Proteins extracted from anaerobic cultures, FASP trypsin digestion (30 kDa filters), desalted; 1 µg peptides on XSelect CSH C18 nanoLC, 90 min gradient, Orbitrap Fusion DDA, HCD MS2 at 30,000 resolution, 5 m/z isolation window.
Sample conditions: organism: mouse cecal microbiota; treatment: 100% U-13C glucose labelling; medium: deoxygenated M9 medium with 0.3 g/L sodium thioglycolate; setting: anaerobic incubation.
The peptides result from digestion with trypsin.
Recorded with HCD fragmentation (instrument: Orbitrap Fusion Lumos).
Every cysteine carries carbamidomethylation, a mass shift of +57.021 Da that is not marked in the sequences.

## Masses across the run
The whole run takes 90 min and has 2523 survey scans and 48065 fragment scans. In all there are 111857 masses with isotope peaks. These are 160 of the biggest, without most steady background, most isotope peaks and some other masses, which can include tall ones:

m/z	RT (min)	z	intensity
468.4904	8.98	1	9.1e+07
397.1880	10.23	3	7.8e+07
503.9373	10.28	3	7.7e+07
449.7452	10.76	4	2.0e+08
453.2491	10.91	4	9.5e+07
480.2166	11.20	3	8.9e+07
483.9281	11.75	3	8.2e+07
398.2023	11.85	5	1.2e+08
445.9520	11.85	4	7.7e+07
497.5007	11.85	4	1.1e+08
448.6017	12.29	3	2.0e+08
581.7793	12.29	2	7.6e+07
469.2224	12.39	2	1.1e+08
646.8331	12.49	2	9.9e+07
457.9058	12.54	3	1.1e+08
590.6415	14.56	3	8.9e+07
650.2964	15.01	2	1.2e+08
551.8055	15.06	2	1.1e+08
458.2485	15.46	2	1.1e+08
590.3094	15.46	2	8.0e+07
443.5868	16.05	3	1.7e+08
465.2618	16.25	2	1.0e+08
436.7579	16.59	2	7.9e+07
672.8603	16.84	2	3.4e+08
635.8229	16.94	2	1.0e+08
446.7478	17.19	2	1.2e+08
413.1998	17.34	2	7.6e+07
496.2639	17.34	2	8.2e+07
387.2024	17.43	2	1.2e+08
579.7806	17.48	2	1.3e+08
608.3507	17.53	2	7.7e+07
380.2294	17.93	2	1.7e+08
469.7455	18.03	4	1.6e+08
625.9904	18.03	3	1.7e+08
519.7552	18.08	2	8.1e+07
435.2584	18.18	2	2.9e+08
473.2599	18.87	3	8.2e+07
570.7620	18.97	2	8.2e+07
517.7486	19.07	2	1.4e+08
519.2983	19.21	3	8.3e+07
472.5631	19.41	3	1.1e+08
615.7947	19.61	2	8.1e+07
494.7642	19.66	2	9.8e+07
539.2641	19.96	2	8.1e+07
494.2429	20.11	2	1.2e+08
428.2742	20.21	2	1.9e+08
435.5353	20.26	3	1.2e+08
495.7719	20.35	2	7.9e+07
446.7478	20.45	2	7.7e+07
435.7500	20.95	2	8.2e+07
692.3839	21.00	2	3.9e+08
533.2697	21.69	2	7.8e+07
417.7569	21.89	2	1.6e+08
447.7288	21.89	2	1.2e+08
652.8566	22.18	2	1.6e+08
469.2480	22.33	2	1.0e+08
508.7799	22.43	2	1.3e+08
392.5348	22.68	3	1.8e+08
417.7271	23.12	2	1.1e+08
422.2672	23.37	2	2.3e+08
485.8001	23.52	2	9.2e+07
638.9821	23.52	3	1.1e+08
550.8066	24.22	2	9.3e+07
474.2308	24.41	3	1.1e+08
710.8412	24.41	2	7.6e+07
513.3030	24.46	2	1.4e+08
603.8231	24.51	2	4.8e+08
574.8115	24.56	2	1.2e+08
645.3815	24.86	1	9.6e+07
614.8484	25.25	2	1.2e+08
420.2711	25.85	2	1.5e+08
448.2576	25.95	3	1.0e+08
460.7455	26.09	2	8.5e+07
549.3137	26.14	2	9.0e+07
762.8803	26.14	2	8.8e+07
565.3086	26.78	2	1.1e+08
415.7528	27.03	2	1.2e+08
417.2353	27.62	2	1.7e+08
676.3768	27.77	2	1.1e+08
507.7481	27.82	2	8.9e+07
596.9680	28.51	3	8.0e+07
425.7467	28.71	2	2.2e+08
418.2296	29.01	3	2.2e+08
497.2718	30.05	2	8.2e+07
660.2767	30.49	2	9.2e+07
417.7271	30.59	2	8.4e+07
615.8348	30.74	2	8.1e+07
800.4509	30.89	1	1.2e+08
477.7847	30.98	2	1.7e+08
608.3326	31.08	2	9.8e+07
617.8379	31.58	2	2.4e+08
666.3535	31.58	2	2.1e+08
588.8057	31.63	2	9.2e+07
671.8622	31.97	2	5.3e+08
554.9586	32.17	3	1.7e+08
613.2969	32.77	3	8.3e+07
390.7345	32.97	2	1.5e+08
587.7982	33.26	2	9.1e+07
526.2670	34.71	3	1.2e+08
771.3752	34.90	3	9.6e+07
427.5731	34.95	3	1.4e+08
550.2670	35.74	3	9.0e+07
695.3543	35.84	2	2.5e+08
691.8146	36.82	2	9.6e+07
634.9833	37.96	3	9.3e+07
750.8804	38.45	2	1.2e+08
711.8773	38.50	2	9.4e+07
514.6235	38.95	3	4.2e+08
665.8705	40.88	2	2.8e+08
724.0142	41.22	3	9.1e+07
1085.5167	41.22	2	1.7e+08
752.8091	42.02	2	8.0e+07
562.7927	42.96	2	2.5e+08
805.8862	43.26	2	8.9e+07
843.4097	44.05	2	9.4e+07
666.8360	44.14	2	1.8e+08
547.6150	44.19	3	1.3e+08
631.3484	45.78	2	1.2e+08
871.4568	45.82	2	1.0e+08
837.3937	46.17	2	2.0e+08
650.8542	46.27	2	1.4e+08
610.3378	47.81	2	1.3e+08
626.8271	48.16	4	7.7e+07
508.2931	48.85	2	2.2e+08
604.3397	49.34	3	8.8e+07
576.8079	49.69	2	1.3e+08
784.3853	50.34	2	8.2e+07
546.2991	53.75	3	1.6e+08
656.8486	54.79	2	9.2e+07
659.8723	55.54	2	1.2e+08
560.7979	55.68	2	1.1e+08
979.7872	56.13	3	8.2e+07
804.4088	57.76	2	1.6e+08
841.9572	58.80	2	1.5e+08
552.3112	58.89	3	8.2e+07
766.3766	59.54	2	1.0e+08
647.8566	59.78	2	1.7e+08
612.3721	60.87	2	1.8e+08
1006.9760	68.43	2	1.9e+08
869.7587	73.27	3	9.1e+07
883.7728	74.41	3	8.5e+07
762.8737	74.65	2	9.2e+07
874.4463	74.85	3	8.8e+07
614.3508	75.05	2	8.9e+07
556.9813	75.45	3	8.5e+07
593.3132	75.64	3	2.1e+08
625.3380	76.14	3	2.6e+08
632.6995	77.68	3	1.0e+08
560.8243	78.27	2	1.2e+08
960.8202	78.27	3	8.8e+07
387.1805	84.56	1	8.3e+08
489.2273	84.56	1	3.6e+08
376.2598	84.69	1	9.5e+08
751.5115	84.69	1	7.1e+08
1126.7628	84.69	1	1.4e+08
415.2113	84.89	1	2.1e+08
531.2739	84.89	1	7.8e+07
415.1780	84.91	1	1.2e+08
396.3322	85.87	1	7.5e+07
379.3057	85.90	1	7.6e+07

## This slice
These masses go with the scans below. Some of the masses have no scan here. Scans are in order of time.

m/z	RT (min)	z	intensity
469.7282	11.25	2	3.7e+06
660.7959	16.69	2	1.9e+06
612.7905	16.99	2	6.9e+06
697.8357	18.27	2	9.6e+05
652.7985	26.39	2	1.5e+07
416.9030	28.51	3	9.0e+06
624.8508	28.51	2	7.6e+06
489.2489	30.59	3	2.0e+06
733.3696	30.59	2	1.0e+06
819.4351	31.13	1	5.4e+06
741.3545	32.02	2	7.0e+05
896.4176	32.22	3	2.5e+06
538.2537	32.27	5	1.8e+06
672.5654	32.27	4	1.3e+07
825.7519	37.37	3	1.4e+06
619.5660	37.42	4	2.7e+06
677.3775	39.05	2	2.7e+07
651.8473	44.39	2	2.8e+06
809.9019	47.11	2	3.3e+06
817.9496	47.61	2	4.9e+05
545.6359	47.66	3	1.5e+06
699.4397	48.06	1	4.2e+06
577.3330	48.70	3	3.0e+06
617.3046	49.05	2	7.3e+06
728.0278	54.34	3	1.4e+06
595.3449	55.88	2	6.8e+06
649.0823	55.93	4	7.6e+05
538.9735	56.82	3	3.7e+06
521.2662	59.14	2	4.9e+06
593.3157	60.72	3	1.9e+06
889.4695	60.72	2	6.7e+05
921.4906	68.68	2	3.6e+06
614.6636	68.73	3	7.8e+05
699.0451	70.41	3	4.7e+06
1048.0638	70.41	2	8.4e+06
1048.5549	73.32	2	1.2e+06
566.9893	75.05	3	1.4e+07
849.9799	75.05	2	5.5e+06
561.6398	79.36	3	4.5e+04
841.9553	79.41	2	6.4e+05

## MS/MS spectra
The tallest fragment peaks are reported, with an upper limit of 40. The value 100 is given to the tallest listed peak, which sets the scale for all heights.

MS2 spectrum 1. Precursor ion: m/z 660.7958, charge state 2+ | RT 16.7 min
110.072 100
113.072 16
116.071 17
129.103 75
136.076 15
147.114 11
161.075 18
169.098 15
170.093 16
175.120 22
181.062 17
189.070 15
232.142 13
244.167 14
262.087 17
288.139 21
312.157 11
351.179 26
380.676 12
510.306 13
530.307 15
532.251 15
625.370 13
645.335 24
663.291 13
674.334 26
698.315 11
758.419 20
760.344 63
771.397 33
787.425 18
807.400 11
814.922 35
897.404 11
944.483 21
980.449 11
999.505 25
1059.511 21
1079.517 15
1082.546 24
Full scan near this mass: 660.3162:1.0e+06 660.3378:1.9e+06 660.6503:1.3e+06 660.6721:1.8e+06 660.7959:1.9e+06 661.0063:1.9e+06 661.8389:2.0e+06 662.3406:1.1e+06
Fragment matches: y5 at 645.335, y1 at 175.120, y9 at 1059.511, y8 at 944.483, y6 at 758.419, b2 at 262.087, y4 at 530.307
Leading candidate: NM(ox)DGEIDNLQR, probability 99%

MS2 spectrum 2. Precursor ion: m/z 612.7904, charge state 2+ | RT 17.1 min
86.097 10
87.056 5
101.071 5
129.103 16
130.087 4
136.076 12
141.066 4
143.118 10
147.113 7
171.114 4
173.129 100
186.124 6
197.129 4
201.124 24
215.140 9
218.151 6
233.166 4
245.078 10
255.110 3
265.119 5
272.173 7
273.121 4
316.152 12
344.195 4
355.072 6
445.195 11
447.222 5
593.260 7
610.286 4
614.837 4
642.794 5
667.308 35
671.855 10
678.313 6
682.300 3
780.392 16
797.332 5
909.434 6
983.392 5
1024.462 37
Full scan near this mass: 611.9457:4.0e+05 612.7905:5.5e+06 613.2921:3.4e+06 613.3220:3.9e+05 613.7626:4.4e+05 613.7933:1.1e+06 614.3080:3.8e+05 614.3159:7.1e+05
Fragment matches: a2 at 173.129, y9 at 1024.462, y6 at 667.308, b2 at 201.124, y7 at 780.392, y1-18 at 129.103, b3 at 316.152, immonium Y at 136.076, b4 at 445.195, internal N(deam)E at 245.078, immonium L/I at 86.097, internal IG-28 at 143.118, y1 at 147.113, y5-17 at 593.260, y8 at 909.434, y2 at 218.151, immonium N at 87.056, y4 at 447.222, y5 at 610.286, internal IG at 171.114, y1-17 at 130.087
Leading candidate: TVN(deam)EIGYNDAK, probability 99%

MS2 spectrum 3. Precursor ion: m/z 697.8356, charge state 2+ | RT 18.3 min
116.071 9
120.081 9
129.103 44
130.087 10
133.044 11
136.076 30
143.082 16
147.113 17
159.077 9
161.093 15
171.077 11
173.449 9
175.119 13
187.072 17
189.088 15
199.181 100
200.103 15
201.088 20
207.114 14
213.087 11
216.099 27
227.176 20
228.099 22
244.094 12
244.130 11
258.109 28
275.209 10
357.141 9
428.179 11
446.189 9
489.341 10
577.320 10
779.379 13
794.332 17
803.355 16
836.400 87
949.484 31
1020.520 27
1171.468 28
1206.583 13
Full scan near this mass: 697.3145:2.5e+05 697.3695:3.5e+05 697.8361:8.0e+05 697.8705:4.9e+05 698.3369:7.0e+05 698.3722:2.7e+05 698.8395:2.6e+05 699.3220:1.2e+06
Fragment matches: y8 at 836.400, y1-18 at 129.103, y9 at 949.484, internal GEA at 258.109, y10 at 1020.520, b3-18 at 228.099, y1 at 147.113, a2 at 161.093, b2 at 189.088, y12 at 1206.583, y7 at 779.379, b2-18 at 171.077, b5-18 at 428.179, y5 at 577.320, y1-17 at 130.087, b4-18 at 357.141, b5 at 446.189
Leading candidate: STGEALGSDTSLEK, probability 99%

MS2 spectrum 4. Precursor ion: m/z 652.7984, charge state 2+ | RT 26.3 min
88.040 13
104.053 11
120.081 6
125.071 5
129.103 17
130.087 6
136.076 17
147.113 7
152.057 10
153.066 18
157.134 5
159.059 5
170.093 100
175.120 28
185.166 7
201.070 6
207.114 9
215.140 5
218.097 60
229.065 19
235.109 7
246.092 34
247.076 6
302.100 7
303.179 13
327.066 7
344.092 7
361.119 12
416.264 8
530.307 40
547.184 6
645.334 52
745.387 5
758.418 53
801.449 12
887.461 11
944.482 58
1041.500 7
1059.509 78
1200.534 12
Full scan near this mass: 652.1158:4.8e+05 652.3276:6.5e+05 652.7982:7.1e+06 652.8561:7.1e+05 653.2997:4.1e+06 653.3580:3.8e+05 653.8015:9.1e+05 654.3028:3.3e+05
Relative to scan 1, this peptide measures about 15.99 Da lighter. Recurring here: that scan's y1, y4, y5, y6, y8 and y9. Shifted by that mass: that scan's b2 to 246.092.
Fragment matches: y9 at 1059.509, a2 at 218.097, y8 at 944.482, y6 at 758.418, y5 at 645.334, y4 at 530.307, b2 at 246.092, y1 at 175.120, b2-17 at 229.065, immonium D at 88.040, y2 at 303.179, b3 at 361.119, immonium M at 104.053, y7 at 887.461, y3 at 416.264, internal DGE at 302.100, b3-17 at 344.092, y9-18 at 1041.500, b5 at 547.184, internal MD at 247.076
Leading candidate: NMDGEIDNLQR, probability 99%

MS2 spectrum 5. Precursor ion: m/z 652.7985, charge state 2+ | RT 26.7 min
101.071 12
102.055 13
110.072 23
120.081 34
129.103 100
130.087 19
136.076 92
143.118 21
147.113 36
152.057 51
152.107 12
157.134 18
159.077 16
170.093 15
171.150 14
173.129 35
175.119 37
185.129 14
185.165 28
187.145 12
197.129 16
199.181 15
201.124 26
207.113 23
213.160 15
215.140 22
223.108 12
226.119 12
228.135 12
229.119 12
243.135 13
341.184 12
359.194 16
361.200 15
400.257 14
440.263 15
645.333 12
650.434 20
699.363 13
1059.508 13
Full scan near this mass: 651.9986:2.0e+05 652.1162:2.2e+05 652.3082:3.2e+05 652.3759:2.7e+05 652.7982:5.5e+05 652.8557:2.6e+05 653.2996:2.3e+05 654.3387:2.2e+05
Same precursor as scan 4 and at about the same time. Shared peaks include that scan's y1, y5 and y9.
Fragment matches: y1 at 175.119, y9 at 1059.508, immonium E at 102.055, y5 at 645.333, immonium Q at 101.071
Leading candidate: NMDGEIDNLQR, probability 90%

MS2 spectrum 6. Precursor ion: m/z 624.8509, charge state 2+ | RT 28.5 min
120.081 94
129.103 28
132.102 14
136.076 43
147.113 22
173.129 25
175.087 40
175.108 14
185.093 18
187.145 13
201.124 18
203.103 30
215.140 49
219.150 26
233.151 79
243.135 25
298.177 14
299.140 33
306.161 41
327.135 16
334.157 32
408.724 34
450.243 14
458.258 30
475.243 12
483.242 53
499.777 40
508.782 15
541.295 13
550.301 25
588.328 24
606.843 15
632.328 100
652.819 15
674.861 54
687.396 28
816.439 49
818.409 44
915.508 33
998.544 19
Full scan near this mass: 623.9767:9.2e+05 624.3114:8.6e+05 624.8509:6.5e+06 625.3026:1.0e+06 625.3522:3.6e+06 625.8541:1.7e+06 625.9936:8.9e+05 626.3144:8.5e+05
Fragment matches: y2 at 233.151, b7 at 816.439, y2-18 at 215.140, b9-18^2 at 499.777, b7^2 at 408.724, b8 at 915.508, b8^2 at 458.258, b6 at 687.396, b10-18^2 at 550.301, a2 at 173.129, b5 at 588.328, b9-18 at 998.544, b2 at 201.124, b9^2 at 508.782, y1 at 132.102, b4 at 475.243
Leading candidate: TVHHLVEVTTL, probability 99%

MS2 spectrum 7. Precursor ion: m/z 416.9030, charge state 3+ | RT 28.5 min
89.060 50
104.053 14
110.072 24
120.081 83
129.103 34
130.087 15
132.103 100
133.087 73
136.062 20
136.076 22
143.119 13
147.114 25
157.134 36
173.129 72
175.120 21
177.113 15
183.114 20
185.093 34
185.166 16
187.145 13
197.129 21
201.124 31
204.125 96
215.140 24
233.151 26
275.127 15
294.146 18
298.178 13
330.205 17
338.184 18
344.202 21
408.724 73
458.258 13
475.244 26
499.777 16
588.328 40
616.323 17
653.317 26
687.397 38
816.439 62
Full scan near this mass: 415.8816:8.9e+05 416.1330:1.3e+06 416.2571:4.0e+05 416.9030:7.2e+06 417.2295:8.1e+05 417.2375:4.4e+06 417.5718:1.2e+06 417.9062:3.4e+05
The same neutral mass as scan 6, in a different charge state and at about the same time. The peaks in common include scan 6's b4, b5, b6, b7, b7^2, b8^2, y1 and y2.
Fragment matches: y1 at 132.103, b7^2 at 408.724, a2 at 173.129, b7 at 816.439, b5 at 588.328, b6 at 687.397, b2 at 201.124, y2 at 233.151, b4 at 475.244, immonium H at 110.072, y2-18 at 215.140, b6^2 at 344.202, b2-18 at 183.114, b3 at 338.184, b9-18^2 at 499.777, internal HH at 275.127, b8^2 at 458.258
Leading candidate: TVHHLVEVTTL, probability 99%

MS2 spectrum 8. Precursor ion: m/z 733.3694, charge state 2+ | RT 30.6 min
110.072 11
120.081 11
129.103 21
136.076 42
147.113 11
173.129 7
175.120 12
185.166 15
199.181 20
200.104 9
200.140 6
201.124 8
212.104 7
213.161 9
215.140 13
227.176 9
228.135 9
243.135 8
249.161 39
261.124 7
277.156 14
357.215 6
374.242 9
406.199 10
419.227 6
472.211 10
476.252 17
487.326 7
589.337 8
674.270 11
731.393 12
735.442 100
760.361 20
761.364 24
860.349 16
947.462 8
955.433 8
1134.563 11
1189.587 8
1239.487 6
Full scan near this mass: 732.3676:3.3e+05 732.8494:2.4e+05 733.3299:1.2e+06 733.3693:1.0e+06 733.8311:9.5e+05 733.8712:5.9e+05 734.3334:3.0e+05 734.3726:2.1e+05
Fragment matches: immonium Y at 136.076, a2 at 249.161, y1-18 at 129.103, b2 at 277.156, immonium H at 110.072, y1 at 147.113, b3 at 406.199, y10 at 1189.587, y8 at 947.462, y4 at 419.227
Leading candidate: YIELYEHVTGNK, probability 90%
Likely co-fragmented peptide: ILDTYWSDHCR/2 at m/z 733.33, with y1 at 175.120, b2 at 227.176, y3 at 472.211, y5 at 674.270, y6 at 860.349, y9 at 1239.487

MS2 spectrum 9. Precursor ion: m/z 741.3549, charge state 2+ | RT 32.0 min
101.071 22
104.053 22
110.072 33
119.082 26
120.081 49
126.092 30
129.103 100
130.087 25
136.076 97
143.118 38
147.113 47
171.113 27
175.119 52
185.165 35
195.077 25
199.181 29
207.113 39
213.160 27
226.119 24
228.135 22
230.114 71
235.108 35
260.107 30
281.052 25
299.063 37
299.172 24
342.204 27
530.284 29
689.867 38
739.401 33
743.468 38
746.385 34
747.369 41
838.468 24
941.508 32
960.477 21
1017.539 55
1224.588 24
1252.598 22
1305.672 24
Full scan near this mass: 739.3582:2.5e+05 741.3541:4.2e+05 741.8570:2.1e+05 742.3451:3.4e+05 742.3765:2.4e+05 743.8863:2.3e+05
Fragment matches: y1-18 at 129.103, b2 at 230.114, immonium F at 120.081, y1 at 147.113, y1-17 at 130.087, y10 at 1252.598, immonium Q at 101.071
Leading candidate: TQSSQVQQDFWK, probability 60%

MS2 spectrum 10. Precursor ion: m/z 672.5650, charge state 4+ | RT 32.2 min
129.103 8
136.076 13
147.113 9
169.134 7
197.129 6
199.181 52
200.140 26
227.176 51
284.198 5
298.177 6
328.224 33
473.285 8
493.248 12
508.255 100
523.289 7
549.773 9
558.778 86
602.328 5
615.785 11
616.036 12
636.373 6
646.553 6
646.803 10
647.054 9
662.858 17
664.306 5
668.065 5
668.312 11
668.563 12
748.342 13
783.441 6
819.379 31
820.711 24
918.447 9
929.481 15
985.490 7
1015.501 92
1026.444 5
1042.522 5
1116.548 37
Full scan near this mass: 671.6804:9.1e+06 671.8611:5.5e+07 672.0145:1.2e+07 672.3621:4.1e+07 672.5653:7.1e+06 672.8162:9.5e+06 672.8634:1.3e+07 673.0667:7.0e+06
Fragment matches: a2 at 200.140, y20^3 at 820.711, immonium Y at 136.076, parent-17^4 13C at 668.563, y20^4 13C at 616.036, parent-17^4 at 668.312, y20^4 at 615.785, y1 at 147.113, y1-18 at 129.103, y4 at 523.289, y5 at 636.373, y6 at 783.441, parent-18^4 at 668.065, b17^2 at 1026.444, y9 at 1042.522
Leading candidate: NIHEQCEKYGKEEGSDFINYVK, probability 90%
Likely co-fragmented peptide: LITPVACDQGLR/2 at m/z 671.86, with b2 at 227.176, b3 at 328.224, y4 at 473.285, y6 at 748.342, y7 at 819.379, y8 at 918.447, y9 at 1015.501, y10 at 1116.548

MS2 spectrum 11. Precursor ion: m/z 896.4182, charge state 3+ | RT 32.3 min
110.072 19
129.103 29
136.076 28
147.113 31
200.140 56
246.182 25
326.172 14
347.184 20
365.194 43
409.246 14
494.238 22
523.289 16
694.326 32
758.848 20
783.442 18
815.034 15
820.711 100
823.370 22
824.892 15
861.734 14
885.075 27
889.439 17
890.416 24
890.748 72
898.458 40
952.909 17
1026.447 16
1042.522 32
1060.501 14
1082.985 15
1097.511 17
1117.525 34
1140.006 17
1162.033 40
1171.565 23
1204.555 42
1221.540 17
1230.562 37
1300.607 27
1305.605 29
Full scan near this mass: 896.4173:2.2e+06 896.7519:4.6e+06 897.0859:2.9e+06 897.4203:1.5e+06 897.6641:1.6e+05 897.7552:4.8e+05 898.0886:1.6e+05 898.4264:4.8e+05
Same neutral mass as scan 10, in a different charge state and at about the same time. Recurring here: that scan's b17^2, y1, y4, y6, y9 and y20^3.
Fragment matches: y20^3 at 820.711, parent-17^3 at 890.748, a2 at 200.140, b3 at 365.194, y19^2 at 1162.033, y20^2 at 1230.562, y9 at 1042.522, b11^2 at 694.326, y1 at 147.113, y1-18 at 129.103, immonium Y at 136.076, y11 at 1300.607, y2 at 246.182, parent-18^3 at 890.416, y10 at 1171.565, b4 at 494.238, b13^2 at 823.370, b3-18 at 347.184, b12^2 at 758.848, immonium H at 110.072, y6 at 783.442, b16^2 at 952.909, b20^2 at 1221.540, b19^2 at 1140.006, y18^2 at 1097.511, y4 at 523.289, b17^2 at 1026.447, y14^2 at 824.892, b18^2 at 1082.985, y3 at 409.246
Leading candidate: NIHEQCEKYGKEEGSDFINYVK, probability 99%

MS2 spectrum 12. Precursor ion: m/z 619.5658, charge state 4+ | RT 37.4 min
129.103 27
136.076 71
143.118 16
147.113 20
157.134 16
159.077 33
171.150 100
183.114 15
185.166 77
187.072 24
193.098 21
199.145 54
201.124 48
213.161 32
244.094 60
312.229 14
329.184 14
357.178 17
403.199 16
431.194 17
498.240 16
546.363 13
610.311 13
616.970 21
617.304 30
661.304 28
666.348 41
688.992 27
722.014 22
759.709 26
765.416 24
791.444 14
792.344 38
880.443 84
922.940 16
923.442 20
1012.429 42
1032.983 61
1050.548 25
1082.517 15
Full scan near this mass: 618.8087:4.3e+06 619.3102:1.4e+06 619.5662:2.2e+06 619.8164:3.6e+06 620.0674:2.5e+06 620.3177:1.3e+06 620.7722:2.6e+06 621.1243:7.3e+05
Fragment matches: a2 at 171.150, immonium Y at 136.076, y19^2 at 1032.983, b2 at 199.145, y1-18 at 129.103, y19^3 at 688.992, y21^3 at 759.709, y20^3 at 722.014, y17^2 13C at 923.442, y1 at 147.113, internal MALS at 403.199, y17^2 at 922.940, y20^2 at 1082.517, y7 at 791.444, b3 at 312.229, y5 at 546.363
Leading candidate: VVIVGYADKDTGTSDYNMALSKK, probability 90%
Likely co-fragmented peptide: DAGLDVYEQVK/2 at m/z 618.81, with b2 at 187.072, b3 at 244.094, b4 at 357.178, y5 at 666.348, y6 at 765.416, y7 at 880.443, y9 at 1050.548

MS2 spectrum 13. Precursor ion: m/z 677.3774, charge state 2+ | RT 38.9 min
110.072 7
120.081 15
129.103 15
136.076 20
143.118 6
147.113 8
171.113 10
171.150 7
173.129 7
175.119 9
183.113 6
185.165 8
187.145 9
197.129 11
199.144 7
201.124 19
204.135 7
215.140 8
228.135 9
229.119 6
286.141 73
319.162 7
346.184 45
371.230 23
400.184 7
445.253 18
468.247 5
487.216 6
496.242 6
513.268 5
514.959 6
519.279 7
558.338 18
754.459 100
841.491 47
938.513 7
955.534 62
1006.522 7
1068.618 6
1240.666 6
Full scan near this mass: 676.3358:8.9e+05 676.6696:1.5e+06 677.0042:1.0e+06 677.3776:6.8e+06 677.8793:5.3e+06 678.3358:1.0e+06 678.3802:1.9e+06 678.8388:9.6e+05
Fragment matches: y8 at 754.459, b3 at 286.141, y10 at 955.534, y9 at 841.491, y4 at 346.184, internal DI-28 at 201.124, y6 at 558.338, y5 at 445.253, internal PV at 197.129, b2 at 171.113, y1 at 175.119, internal IN at 228.135, y10-17 at 938.513, internal GDIN at 400.184, b5-17 at 496.242, a2 at 143.118, internal DI at 229.119, y13 at 1240.666, y11 at 1068.618, b5 at 513.268
Leading candidate: IGDINSPVLVGGGR, probability 99%

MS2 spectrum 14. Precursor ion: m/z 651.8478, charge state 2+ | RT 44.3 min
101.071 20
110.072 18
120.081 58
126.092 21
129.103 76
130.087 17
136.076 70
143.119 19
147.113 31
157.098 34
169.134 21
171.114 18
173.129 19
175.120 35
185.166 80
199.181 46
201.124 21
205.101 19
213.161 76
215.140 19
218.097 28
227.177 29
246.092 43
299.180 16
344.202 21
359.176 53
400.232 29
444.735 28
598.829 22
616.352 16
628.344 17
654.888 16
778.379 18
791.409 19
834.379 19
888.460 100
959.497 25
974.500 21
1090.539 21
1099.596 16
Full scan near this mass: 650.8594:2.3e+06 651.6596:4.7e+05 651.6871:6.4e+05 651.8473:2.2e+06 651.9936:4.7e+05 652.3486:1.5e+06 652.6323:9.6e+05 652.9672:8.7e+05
Fragment matches: y7 at 888.460, a2 at 185.166, b2 at 213.161, immonium Y at 136.076, y1 at 175.120, y3 at 400.232, y7^2 at 444.735, y8 at 959.497, b3 at 344.202, y9 at 1090.539, immonium Q at 101.071, y6 at 791.409, y5 at 628.344
Leading candidate: VLMAPYLDQPR, probability 99%

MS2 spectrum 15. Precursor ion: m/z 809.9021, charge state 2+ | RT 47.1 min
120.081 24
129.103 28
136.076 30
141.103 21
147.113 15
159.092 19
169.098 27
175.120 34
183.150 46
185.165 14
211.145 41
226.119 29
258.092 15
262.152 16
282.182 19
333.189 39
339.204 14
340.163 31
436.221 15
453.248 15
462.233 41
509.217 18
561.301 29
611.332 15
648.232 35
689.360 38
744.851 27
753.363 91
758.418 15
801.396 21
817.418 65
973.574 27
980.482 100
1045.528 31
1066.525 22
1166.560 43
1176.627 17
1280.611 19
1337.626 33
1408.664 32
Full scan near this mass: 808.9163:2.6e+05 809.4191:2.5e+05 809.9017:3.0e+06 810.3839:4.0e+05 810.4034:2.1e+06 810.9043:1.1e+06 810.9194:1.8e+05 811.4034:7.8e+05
Fragment matches: y8 at 980.482, y13^2 at 753.363, y7 at 817.418, a2 at 183.150, y9 at 1166.560, b2 at 211.145, y4 at 462.233, y3 at 333.189, y6 at 689.360, y1 at 175.120, y11 at 1337.626, y12 at 1408.664, internal PAGN at 340.163, immonium Y at 136.076, y5 at 561.301, internal PAG at 226.119, internal PA at 169.098, y13-17^2 at 744.851, internal PA-28 at 141.103, parent-17^2 at 801.396, immonium W at 159.092, y10 at 1280.611, b3 at 282.182, y2 at 262.152, b5 at 453.248, b5-17 at 436.221, b4 at 339.204
Leading candidate: LPAGNWYQQVEASR, probability 99%

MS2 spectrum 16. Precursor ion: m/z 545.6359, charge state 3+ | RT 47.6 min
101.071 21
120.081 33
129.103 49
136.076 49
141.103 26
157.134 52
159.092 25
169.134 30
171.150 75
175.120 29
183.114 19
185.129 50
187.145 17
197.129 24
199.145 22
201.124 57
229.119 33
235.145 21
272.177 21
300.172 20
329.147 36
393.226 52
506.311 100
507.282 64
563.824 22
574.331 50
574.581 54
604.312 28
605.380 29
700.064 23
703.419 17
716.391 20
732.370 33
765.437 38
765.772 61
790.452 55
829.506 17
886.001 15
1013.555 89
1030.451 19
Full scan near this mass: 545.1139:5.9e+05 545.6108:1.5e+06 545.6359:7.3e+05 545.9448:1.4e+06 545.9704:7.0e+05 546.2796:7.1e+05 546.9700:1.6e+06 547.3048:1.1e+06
Fragment matches: y7 at 790.452, y1-18 at 129.103, immonium Y at 136.076, b6 at 732.370, b5 at 604.312, immonium Q at 101.071, y6 at 703.419
Leading candidate: KYSPQQLSAMILQK, probability 90%

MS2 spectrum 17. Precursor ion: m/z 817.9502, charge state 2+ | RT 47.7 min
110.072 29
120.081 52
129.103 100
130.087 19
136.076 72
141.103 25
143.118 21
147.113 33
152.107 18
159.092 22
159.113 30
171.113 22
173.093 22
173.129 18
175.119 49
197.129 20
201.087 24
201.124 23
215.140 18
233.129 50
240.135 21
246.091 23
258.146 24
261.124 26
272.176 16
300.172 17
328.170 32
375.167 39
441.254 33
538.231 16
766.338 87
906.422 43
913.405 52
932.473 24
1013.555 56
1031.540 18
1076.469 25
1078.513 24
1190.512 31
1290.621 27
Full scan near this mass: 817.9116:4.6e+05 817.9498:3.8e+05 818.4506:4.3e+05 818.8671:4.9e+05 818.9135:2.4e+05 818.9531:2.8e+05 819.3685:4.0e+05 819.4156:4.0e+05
Fragment matches: y1-18 at 129.103, immonium Y at 136.076, y1 at 147.113, y2-17 at 258.146, b8 at 932.473, y1-17 at 130.087
Leading candidate: KYSPQQLSAMILQK, probability 60%

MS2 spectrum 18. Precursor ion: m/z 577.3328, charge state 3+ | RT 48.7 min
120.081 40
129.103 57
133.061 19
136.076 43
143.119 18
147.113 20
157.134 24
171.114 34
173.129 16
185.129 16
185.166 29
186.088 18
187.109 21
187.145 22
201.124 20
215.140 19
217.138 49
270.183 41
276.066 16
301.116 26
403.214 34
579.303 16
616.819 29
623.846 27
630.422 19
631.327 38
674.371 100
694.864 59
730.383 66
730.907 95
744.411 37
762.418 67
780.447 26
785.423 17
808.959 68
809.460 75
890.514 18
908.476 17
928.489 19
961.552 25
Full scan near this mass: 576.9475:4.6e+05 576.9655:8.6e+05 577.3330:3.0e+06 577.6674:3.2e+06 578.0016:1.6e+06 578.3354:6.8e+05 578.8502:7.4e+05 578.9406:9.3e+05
Fragment matches: y14^2 at 674.371, y15^2 at 730.907, y17^2 13C at 809.460, y17^2 at 808.959, y8 at 762.418, y1-18 at 129.103, b3 at 270.183, immonium F at 120.081, y8-18 at 744.411, b2 at 171.114, y13^2 at 623.846, y16^2 at 780.447, y10 at 961.552, internal LT-28 at 187.145, y2-17 at 187.109, y1 at 147.113, internal LT at 215.140, a2 at 143.119, y9 at 890.514
Leading candidate: LGVLTADVAKPAVSFGGK, probability 99%

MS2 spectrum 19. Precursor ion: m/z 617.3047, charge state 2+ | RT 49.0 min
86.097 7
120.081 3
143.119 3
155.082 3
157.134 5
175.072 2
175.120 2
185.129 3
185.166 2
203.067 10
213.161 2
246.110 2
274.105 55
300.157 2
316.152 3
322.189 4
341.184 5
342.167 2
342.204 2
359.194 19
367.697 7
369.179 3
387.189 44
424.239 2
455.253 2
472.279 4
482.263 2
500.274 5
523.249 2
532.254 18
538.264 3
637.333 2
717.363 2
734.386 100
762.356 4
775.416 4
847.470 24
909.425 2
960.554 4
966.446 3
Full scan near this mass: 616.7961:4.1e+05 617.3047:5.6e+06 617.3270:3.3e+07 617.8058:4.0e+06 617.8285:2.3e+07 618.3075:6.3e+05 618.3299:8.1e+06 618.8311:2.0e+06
Fragment matches: y9^2 at 532.254, immonium L/I at 86.097, y6 at 762.356, immonium F at 120.081, y8 at 966.446, a2 at 143.119, y1 at 175.120, y7 at 909.425, y9-18^2 at 523.249
Leading candidate: GLPGFGTEWNR, probability 90%

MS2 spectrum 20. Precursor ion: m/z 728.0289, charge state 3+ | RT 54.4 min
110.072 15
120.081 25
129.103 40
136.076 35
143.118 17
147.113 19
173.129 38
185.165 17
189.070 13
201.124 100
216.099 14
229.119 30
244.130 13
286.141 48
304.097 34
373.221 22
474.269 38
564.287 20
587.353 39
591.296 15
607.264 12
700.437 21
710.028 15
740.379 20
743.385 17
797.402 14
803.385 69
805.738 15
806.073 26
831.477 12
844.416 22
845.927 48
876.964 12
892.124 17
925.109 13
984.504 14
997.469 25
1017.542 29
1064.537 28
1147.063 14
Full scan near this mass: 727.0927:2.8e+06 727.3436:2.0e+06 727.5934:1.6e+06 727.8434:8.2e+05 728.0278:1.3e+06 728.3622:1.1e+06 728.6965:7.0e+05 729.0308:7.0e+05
Fragment matches: y5 at 587.353, y4 at 474.269, immonium Y at 136.076, y9 at 1017.542, y3 at 373.221, y6 at 700.437, y7 at 831.477
Leading candidate: KYEETGDQTLGEMLLTPTR, probability 90%

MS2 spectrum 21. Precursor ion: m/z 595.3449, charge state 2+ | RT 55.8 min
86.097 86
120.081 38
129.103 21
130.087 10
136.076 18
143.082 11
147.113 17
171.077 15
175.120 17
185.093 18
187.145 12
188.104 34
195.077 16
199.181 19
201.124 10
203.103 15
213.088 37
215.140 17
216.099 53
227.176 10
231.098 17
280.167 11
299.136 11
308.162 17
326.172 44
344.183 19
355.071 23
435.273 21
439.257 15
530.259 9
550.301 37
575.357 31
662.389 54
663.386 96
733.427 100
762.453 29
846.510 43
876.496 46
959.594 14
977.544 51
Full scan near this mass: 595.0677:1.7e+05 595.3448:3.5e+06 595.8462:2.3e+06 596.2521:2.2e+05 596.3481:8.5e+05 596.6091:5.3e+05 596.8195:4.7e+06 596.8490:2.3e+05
Fragment matches: y7 at 733.427, immonium L/I at 86.097, y6 at 662.389, b3-18 at 326.172, y8 at 846.510, immonium F at 120.081, b2-18 at 213.088, y5 at 575.357, y1-18 at 129.103, b3 at 344.183, internal LL-28 at 199.181, internal SP at 185.093, internal TL at 215.140, y1 at 147.113, b2 at 231.098, a2 at 203.103, b4-18 at 439.257, y9 at 959.594, internal TL-28 at 187.145, y1-17 at 130.087, internal LL at 227.176
Leading candidate: ETLLASPAFLK, probability 99%

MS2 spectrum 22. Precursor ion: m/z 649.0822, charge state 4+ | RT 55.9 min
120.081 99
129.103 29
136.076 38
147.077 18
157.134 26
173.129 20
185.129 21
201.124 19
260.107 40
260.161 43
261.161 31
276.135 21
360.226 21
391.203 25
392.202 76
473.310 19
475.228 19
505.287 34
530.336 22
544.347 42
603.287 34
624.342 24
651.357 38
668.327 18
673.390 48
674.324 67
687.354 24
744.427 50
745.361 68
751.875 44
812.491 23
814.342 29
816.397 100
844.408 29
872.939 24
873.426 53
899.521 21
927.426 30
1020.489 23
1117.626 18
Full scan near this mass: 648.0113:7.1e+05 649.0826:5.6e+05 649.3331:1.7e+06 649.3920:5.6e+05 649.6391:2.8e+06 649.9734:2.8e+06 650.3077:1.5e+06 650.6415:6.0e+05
Fragment matches: -
Leading candidate: unidentified
Seems to contain ions of: MQPAAADELFQAAQDNAR/3 at m/z 649.64, with b2 at 260.107, y4 at 475.228, y5 at 603.287, y6 at 674.324, y7 at 745.361, b8 at 814.342, b9 at 927.426, y9 at 1020.489

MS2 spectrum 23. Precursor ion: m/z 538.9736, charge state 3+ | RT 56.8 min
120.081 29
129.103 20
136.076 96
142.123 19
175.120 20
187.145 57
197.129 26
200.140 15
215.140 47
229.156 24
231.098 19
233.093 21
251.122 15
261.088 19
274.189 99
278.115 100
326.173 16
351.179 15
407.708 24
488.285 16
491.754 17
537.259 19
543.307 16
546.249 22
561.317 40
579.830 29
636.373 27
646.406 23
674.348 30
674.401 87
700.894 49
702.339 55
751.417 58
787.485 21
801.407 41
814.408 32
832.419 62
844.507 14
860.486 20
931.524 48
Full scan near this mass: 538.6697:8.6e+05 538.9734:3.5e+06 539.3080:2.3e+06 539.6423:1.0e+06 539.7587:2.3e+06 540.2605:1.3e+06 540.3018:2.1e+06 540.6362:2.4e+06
Fragment matches: y2 at 274.189, y13^2 at 751.417, a2 at 187.145, y12^2 at 700.894, y8 at 931.524, b2 at 215.140, y10^2 at 579.830, y11^2 at 636.373, b2-18 at 197.129, y7 at 860.486, y1 at 175.120, b3-18 at 326.173
Leading candidate: ITEINIAETLKDVR, probability 99%

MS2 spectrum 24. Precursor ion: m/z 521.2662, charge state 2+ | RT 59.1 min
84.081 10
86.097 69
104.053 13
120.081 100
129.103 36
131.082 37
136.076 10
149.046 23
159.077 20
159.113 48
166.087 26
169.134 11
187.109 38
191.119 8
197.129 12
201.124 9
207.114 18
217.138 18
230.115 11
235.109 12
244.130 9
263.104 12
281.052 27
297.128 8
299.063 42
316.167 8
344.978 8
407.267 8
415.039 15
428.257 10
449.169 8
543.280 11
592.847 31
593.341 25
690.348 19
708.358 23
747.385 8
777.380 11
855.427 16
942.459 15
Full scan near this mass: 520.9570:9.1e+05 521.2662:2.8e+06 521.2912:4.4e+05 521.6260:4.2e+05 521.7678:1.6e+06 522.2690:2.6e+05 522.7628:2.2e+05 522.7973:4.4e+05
Fragment matches: immonium F at 120.081, immonium L/I at 86.097, a2 at 159.113, b2 at 187.109, y1 at 166.087, y6 at 708.358, y6-18 at 690.348, internal SF-28 at 207.114, y7 at 855.427, y8 at 942.459, internal SF at 235.109, internal FD at 263.104, immonium K-17 at 84.081, internal DK at 244.130, internal FDAD at 449.169, b3-18 at 316.167, y3 at 407.267
Leading candidate: VSFDADKLF, probability 99%

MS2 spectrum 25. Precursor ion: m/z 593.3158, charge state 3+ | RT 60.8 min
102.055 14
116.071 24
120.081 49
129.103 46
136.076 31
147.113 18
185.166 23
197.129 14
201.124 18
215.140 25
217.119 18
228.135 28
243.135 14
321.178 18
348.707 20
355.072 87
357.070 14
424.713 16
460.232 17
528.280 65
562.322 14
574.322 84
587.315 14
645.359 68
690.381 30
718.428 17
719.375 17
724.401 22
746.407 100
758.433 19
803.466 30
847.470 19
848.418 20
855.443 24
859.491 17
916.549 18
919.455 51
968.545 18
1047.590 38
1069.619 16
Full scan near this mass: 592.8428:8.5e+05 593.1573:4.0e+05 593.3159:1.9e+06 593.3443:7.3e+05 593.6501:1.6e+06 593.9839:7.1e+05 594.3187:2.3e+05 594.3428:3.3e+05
Fragment matches: y8 at 746.407, y6 at 574.322, y7 at 645.359, b8 at 919.455, immonium F at 120.081, y1-18 at 129.103, b7 at 848.418, y1 at 147.113, b6 at 719.375, b8^2 at 460.232, y9 at 859.491, b7^2 at 424.713, immonium E at 102.055, parent-18^3 at 587.315
Leading candidate: NSKEFLEALTAGAGLEK, probability 90%

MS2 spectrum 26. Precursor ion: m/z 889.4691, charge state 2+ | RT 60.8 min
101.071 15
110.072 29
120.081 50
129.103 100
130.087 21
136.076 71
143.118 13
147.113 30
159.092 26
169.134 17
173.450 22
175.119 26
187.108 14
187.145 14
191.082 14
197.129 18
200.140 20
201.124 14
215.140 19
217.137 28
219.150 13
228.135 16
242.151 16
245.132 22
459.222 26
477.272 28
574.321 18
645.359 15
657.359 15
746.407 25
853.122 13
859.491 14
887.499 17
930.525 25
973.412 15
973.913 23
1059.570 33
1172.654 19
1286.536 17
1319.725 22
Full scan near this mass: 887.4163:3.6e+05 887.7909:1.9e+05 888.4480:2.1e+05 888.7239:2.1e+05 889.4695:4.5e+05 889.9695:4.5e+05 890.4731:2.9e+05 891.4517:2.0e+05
The same neutral mass as scan 25, in a different charge state and at about the same time. Recurring here: that scan's y1, y6, y7, y8 and y9.
Fragment matches: y1-18 at 129.103, immonium F at 120.081, y11 at 1059.570, y1 at 147.113, b4 at 459.222, y10 at 930.525, y8 at 746.407, y13 at 1319.725, y1-17 at 130.087, y12 at 1172.654, y6 at 574.321, internal AGL at 242.151, y7 at 645.359, y9 at 859.491
Leading candidate: NSKEFLEALTAGAGLEK, probability 99%

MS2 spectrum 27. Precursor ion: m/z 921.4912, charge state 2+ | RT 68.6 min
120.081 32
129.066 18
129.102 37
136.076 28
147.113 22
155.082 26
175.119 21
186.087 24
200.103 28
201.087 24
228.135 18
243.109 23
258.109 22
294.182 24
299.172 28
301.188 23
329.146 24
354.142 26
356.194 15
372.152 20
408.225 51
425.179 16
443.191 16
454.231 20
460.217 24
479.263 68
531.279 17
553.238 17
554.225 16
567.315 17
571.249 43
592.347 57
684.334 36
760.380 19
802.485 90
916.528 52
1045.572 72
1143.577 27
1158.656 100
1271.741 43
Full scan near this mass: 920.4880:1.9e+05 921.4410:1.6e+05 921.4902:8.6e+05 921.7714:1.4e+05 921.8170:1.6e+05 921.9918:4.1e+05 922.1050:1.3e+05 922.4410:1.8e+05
Fragment matches: y10 at 1158.656, y7 at 802.485, y9 at 1045.572, y4 at 479.263, y5 at 592.347, y8 at 916.528, y3 at 408.225, b7 at 571.249, y11 at 1271.741, y1-18 at 129.102, b8 at 684.334, immonium F at 120.081, internal GQI at 299.172, b3 at 200.103, internal AE at 201.087, b4 at 329.146, internal GQ at 186.087, y2 at 294.182, internal GGQ at 243.109, y1 at 147.113, internal GAE at 258.109, internal EGGQ at 372.152, internal IENP at 454.231, b2 at 129.066, b7-18 at 553.238, b6 at 443.191, b7-17 at 554.225, b6-18 at 425.179, internal GGQI at 356.194
Leading candidate: AGAEGGQIIENPILANFK, probability 99%

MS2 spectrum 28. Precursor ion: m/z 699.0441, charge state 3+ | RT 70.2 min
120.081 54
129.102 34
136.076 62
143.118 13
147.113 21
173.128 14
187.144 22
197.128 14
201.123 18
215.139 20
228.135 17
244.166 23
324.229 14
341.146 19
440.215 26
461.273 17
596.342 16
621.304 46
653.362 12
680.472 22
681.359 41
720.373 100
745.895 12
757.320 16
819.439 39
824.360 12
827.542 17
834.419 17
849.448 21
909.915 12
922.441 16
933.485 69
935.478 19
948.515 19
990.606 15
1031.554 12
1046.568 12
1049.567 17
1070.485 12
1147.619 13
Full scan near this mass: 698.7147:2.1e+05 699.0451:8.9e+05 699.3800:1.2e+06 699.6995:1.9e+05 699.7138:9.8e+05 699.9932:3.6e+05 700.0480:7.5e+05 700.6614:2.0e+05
Fragment matches: y7 at 720.373, y9 at 933.485, y6 at 621.304, b7 at 681.359, y8 at 819.439, y1-18 at 129.102, internal PNEV at 440.215, internal TL-28 at 187.144, b9 at 849.448, y1 at 147.113, internal TL at 215.139, b10 at 948.515, internal PNE at 341.146, internal VT at 201.123, y5 at 461.273, internal LN at 228.135, b11 at 1049.567, internal PAVTLN at 596.342, internal VP at 197.128, internal VT-28 at 173.128, y11 at 1147.619, b11-18 at 1031.554, a7 at 653.362, y10 at 1046.568
Leading candidate: AGLPNEVPAVTLNVVCGSGLK, probability 99%

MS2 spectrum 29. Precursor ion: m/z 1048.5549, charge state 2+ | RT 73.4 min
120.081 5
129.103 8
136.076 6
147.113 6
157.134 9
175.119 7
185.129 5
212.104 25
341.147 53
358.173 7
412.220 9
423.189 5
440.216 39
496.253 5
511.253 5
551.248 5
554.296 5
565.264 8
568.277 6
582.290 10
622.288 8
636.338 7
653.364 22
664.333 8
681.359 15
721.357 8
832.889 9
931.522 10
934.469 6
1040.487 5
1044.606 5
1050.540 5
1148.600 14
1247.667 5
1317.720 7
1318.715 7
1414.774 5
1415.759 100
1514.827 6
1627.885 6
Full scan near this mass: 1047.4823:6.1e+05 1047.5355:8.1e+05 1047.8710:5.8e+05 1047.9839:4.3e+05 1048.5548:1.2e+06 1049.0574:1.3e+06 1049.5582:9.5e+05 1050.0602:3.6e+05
Fragment matches: -
Leading candidate: no reliable match

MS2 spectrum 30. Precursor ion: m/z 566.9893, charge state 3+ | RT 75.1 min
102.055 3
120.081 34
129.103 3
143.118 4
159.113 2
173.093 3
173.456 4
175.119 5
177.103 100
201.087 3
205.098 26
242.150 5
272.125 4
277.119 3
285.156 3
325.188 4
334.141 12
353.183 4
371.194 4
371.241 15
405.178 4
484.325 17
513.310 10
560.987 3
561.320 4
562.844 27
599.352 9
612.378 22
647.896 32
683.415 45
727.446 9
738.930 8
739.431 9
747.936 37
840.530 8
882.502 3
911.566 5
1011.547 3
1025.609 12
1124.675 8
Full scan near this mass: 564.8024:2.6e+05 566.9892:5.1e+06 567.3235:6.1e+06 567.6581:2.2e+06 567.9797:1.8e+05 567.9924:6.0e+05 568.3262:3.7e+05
Fragment matches: a2 at 177.103, y13^2 at 683.415, y14^2 at 747.936, immonium F at 120.081, y12^2 at 647.896, y10^2 at 562.844, b2 at 205.098, y11^2 at 612.378, y4 at 484.325, y3 at 371.241, y9 at 1025.609, b3 at 334.141, y9^2 at 513.310, y14-18^2 13C at 739.431, y5 at 599.352, y6 at 727.446, y14-18^2 at 738.930, y7 at 840.530, y10 at 1124.675, y8 at 911.566, y1 at 175.119, internal AAV at 242.150, internal EAA at 272.125, b4 at 405.178, internal EAAV at 371.194, parent-17^3 at 561.320, internal EA at 201.087, internal FE at 277.119, internal EA-28 at 173.093, immonium E at 102.055, parent-18^3 at 560.987, internal VNA at 285.156
Leading candidate: GFEAAVVNALKDIPVR, probability 99%

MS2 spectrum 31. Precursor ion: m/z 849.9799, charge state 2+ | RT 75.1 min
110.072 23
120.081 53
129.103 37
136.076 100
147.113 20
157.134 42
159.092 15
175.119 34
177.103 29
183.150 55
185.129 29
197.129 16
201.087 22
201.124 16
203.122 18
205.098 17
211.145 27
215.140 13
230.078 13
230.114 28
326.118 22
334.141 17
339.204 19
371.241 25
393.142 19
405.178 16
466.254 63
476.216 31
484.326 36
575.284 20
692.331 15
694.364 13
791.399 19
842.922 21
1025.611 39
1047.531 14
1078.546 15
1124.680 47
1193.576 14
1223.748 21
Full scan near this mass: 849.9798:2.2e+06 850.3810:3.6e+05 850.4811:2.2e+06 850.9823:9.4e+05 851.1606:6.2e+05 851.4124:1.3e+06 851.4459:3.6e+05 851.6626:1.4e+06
Same neutral mass as scan 30, in a different charge state and at about the same time. Shared peaks include scan 30's b2, b3, b4, y1, y3, y4, y9 and y10.
Fragment matches: immonium F at 120.081, y10 at 1124.680, y9 at 1025.611, y4 at 484.326, y1 at 175.119, b5 at 476.216, a2 at 177.103, y3 at 371.241, y11 at 1223.748, b6 at 575.284, b3 at 334.141, b2 at 205.098, b4 at 405.178
Leading candidate: GFEAAVVNALKDIPVR, probability 99%

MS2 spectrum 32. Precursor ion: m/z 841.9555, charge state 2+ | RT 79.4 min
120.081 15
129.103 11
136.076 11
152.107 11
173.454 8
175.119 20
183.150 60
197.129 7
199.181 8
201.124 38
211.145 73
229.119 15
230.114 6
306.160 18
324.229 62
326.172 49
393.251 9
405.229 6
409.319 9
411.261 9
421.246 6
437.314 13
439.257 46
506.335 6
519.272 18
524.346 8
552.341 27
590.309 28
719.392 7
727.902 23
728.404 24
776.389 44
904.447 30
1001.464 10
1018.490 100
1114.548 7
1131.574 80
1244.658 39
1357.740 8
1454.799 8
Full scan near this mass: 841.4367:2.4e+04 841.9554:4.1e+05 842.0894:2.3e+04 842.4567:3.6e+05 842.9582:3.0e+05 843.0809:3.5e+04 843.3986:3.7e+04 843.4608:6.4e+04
Fragment matches: y8 at 1018.490, y9 at 1131.574, internal LP at 211.145, internal LPL at 324.229, internal LP-28 at 183.150, b3 at 326.172, b4 at 439.257, y6 at 776.389, y10 at 1244.658, a2 at 201.124, y7 at 904.447, y5 at 590.309, b5 at 552.341, y12^2 13C at 728.404, y12^2 at 727.902, y1 at 175.119, y4 at 519.272, y2 at 306.160, b2 at 229.119, internal LPLL at 437.314, y8-17 at 1001.464, a4 at 411.261, y11 at 1357.740, a5 at 524.346, y12 at 1454.799, y9-17 at 1114.548, y12-17^2 at 719.392, b4-18 at 421.246, y3 at 405.229
Leading candidate: DLPLLINQWANVMR, probability 99%

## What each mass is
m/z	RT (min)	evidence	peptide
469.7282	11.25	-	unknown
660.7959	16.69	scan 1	NM(ox)DGEIDNLQR
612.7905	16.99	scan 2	TVN(deam)EIGYNDAK
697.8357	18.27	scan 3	STGEALGSDTSLEK
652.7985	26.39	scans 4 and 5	NMDGEIDNLQR
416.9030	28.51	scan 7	TVHHLVEVTTL
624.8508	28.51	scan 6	TVHHLVEVTTL
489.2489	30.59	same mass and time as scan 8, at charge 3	YIELYEHVTGNK
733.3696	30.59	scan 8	YIELYEHVTGNK
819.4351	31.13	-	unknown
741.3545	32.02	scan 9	TQSSQVQQDFWK (uncertain)
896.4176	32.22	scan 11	NIHEQCEKYGKEEGSDFINYVK
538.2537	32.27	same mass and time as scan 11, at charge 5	NIHEQCEKYGKEEGSDFINYVK
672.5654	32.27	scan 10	NIHEQCEKYGKEEGSDFINYVK
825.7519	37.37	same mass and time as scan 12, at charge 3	VVIVGYADKDTGTSDYNMALSKK
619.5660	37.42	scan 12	VVIVGYADKDTGTSDYNMALSKK
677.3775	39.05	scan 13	IGDINSPVLVGGGR
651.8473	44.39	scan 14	VLMAPYLDQPR
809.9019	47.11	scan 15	LPAGNWYQQVEASR
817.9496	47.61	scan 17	KYSPQQLSAMILQK (uncertain)
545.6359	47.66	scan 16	KYSPQQLSAMILQK
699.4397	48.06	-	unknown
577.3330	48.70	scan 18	LGVLTADVAKPAVSFGGK
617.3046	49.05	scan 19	GLPGFGTEWNR
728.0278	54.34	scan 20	KYEETGDQTLGEMLLTPTR
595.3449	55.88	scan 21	ETLLASPAFLK
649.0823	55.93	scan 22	unknown
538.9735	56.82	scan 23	ITEINIAETLKDVR
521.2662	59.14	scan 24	VSFDADKLF
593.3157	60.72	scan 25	NSKEFLEALTAGAGLEK
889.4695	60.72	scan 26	NSKEFLEALTAGAGLEK
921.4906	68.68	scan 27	AGAEGGQIIENPILANFK
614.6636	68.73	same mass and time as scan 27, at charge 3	AGAEGGQIIENPILANFK
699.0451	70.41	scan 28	AGLPNEVPAVTLNVVCGSGLK
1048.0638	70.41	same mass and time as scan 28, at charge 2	AGLPNEVPAVTLNVVCGSGLK
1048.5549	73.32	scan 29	unknown
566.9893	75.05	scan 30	GFEAAVVNALKDIPVR
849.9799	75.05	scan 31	GFEAAVVNALKDIPVR
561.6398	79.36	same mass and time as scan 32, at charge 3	DLPLLINQWANVMR
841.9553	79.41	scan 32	DLPLLINQWANVMR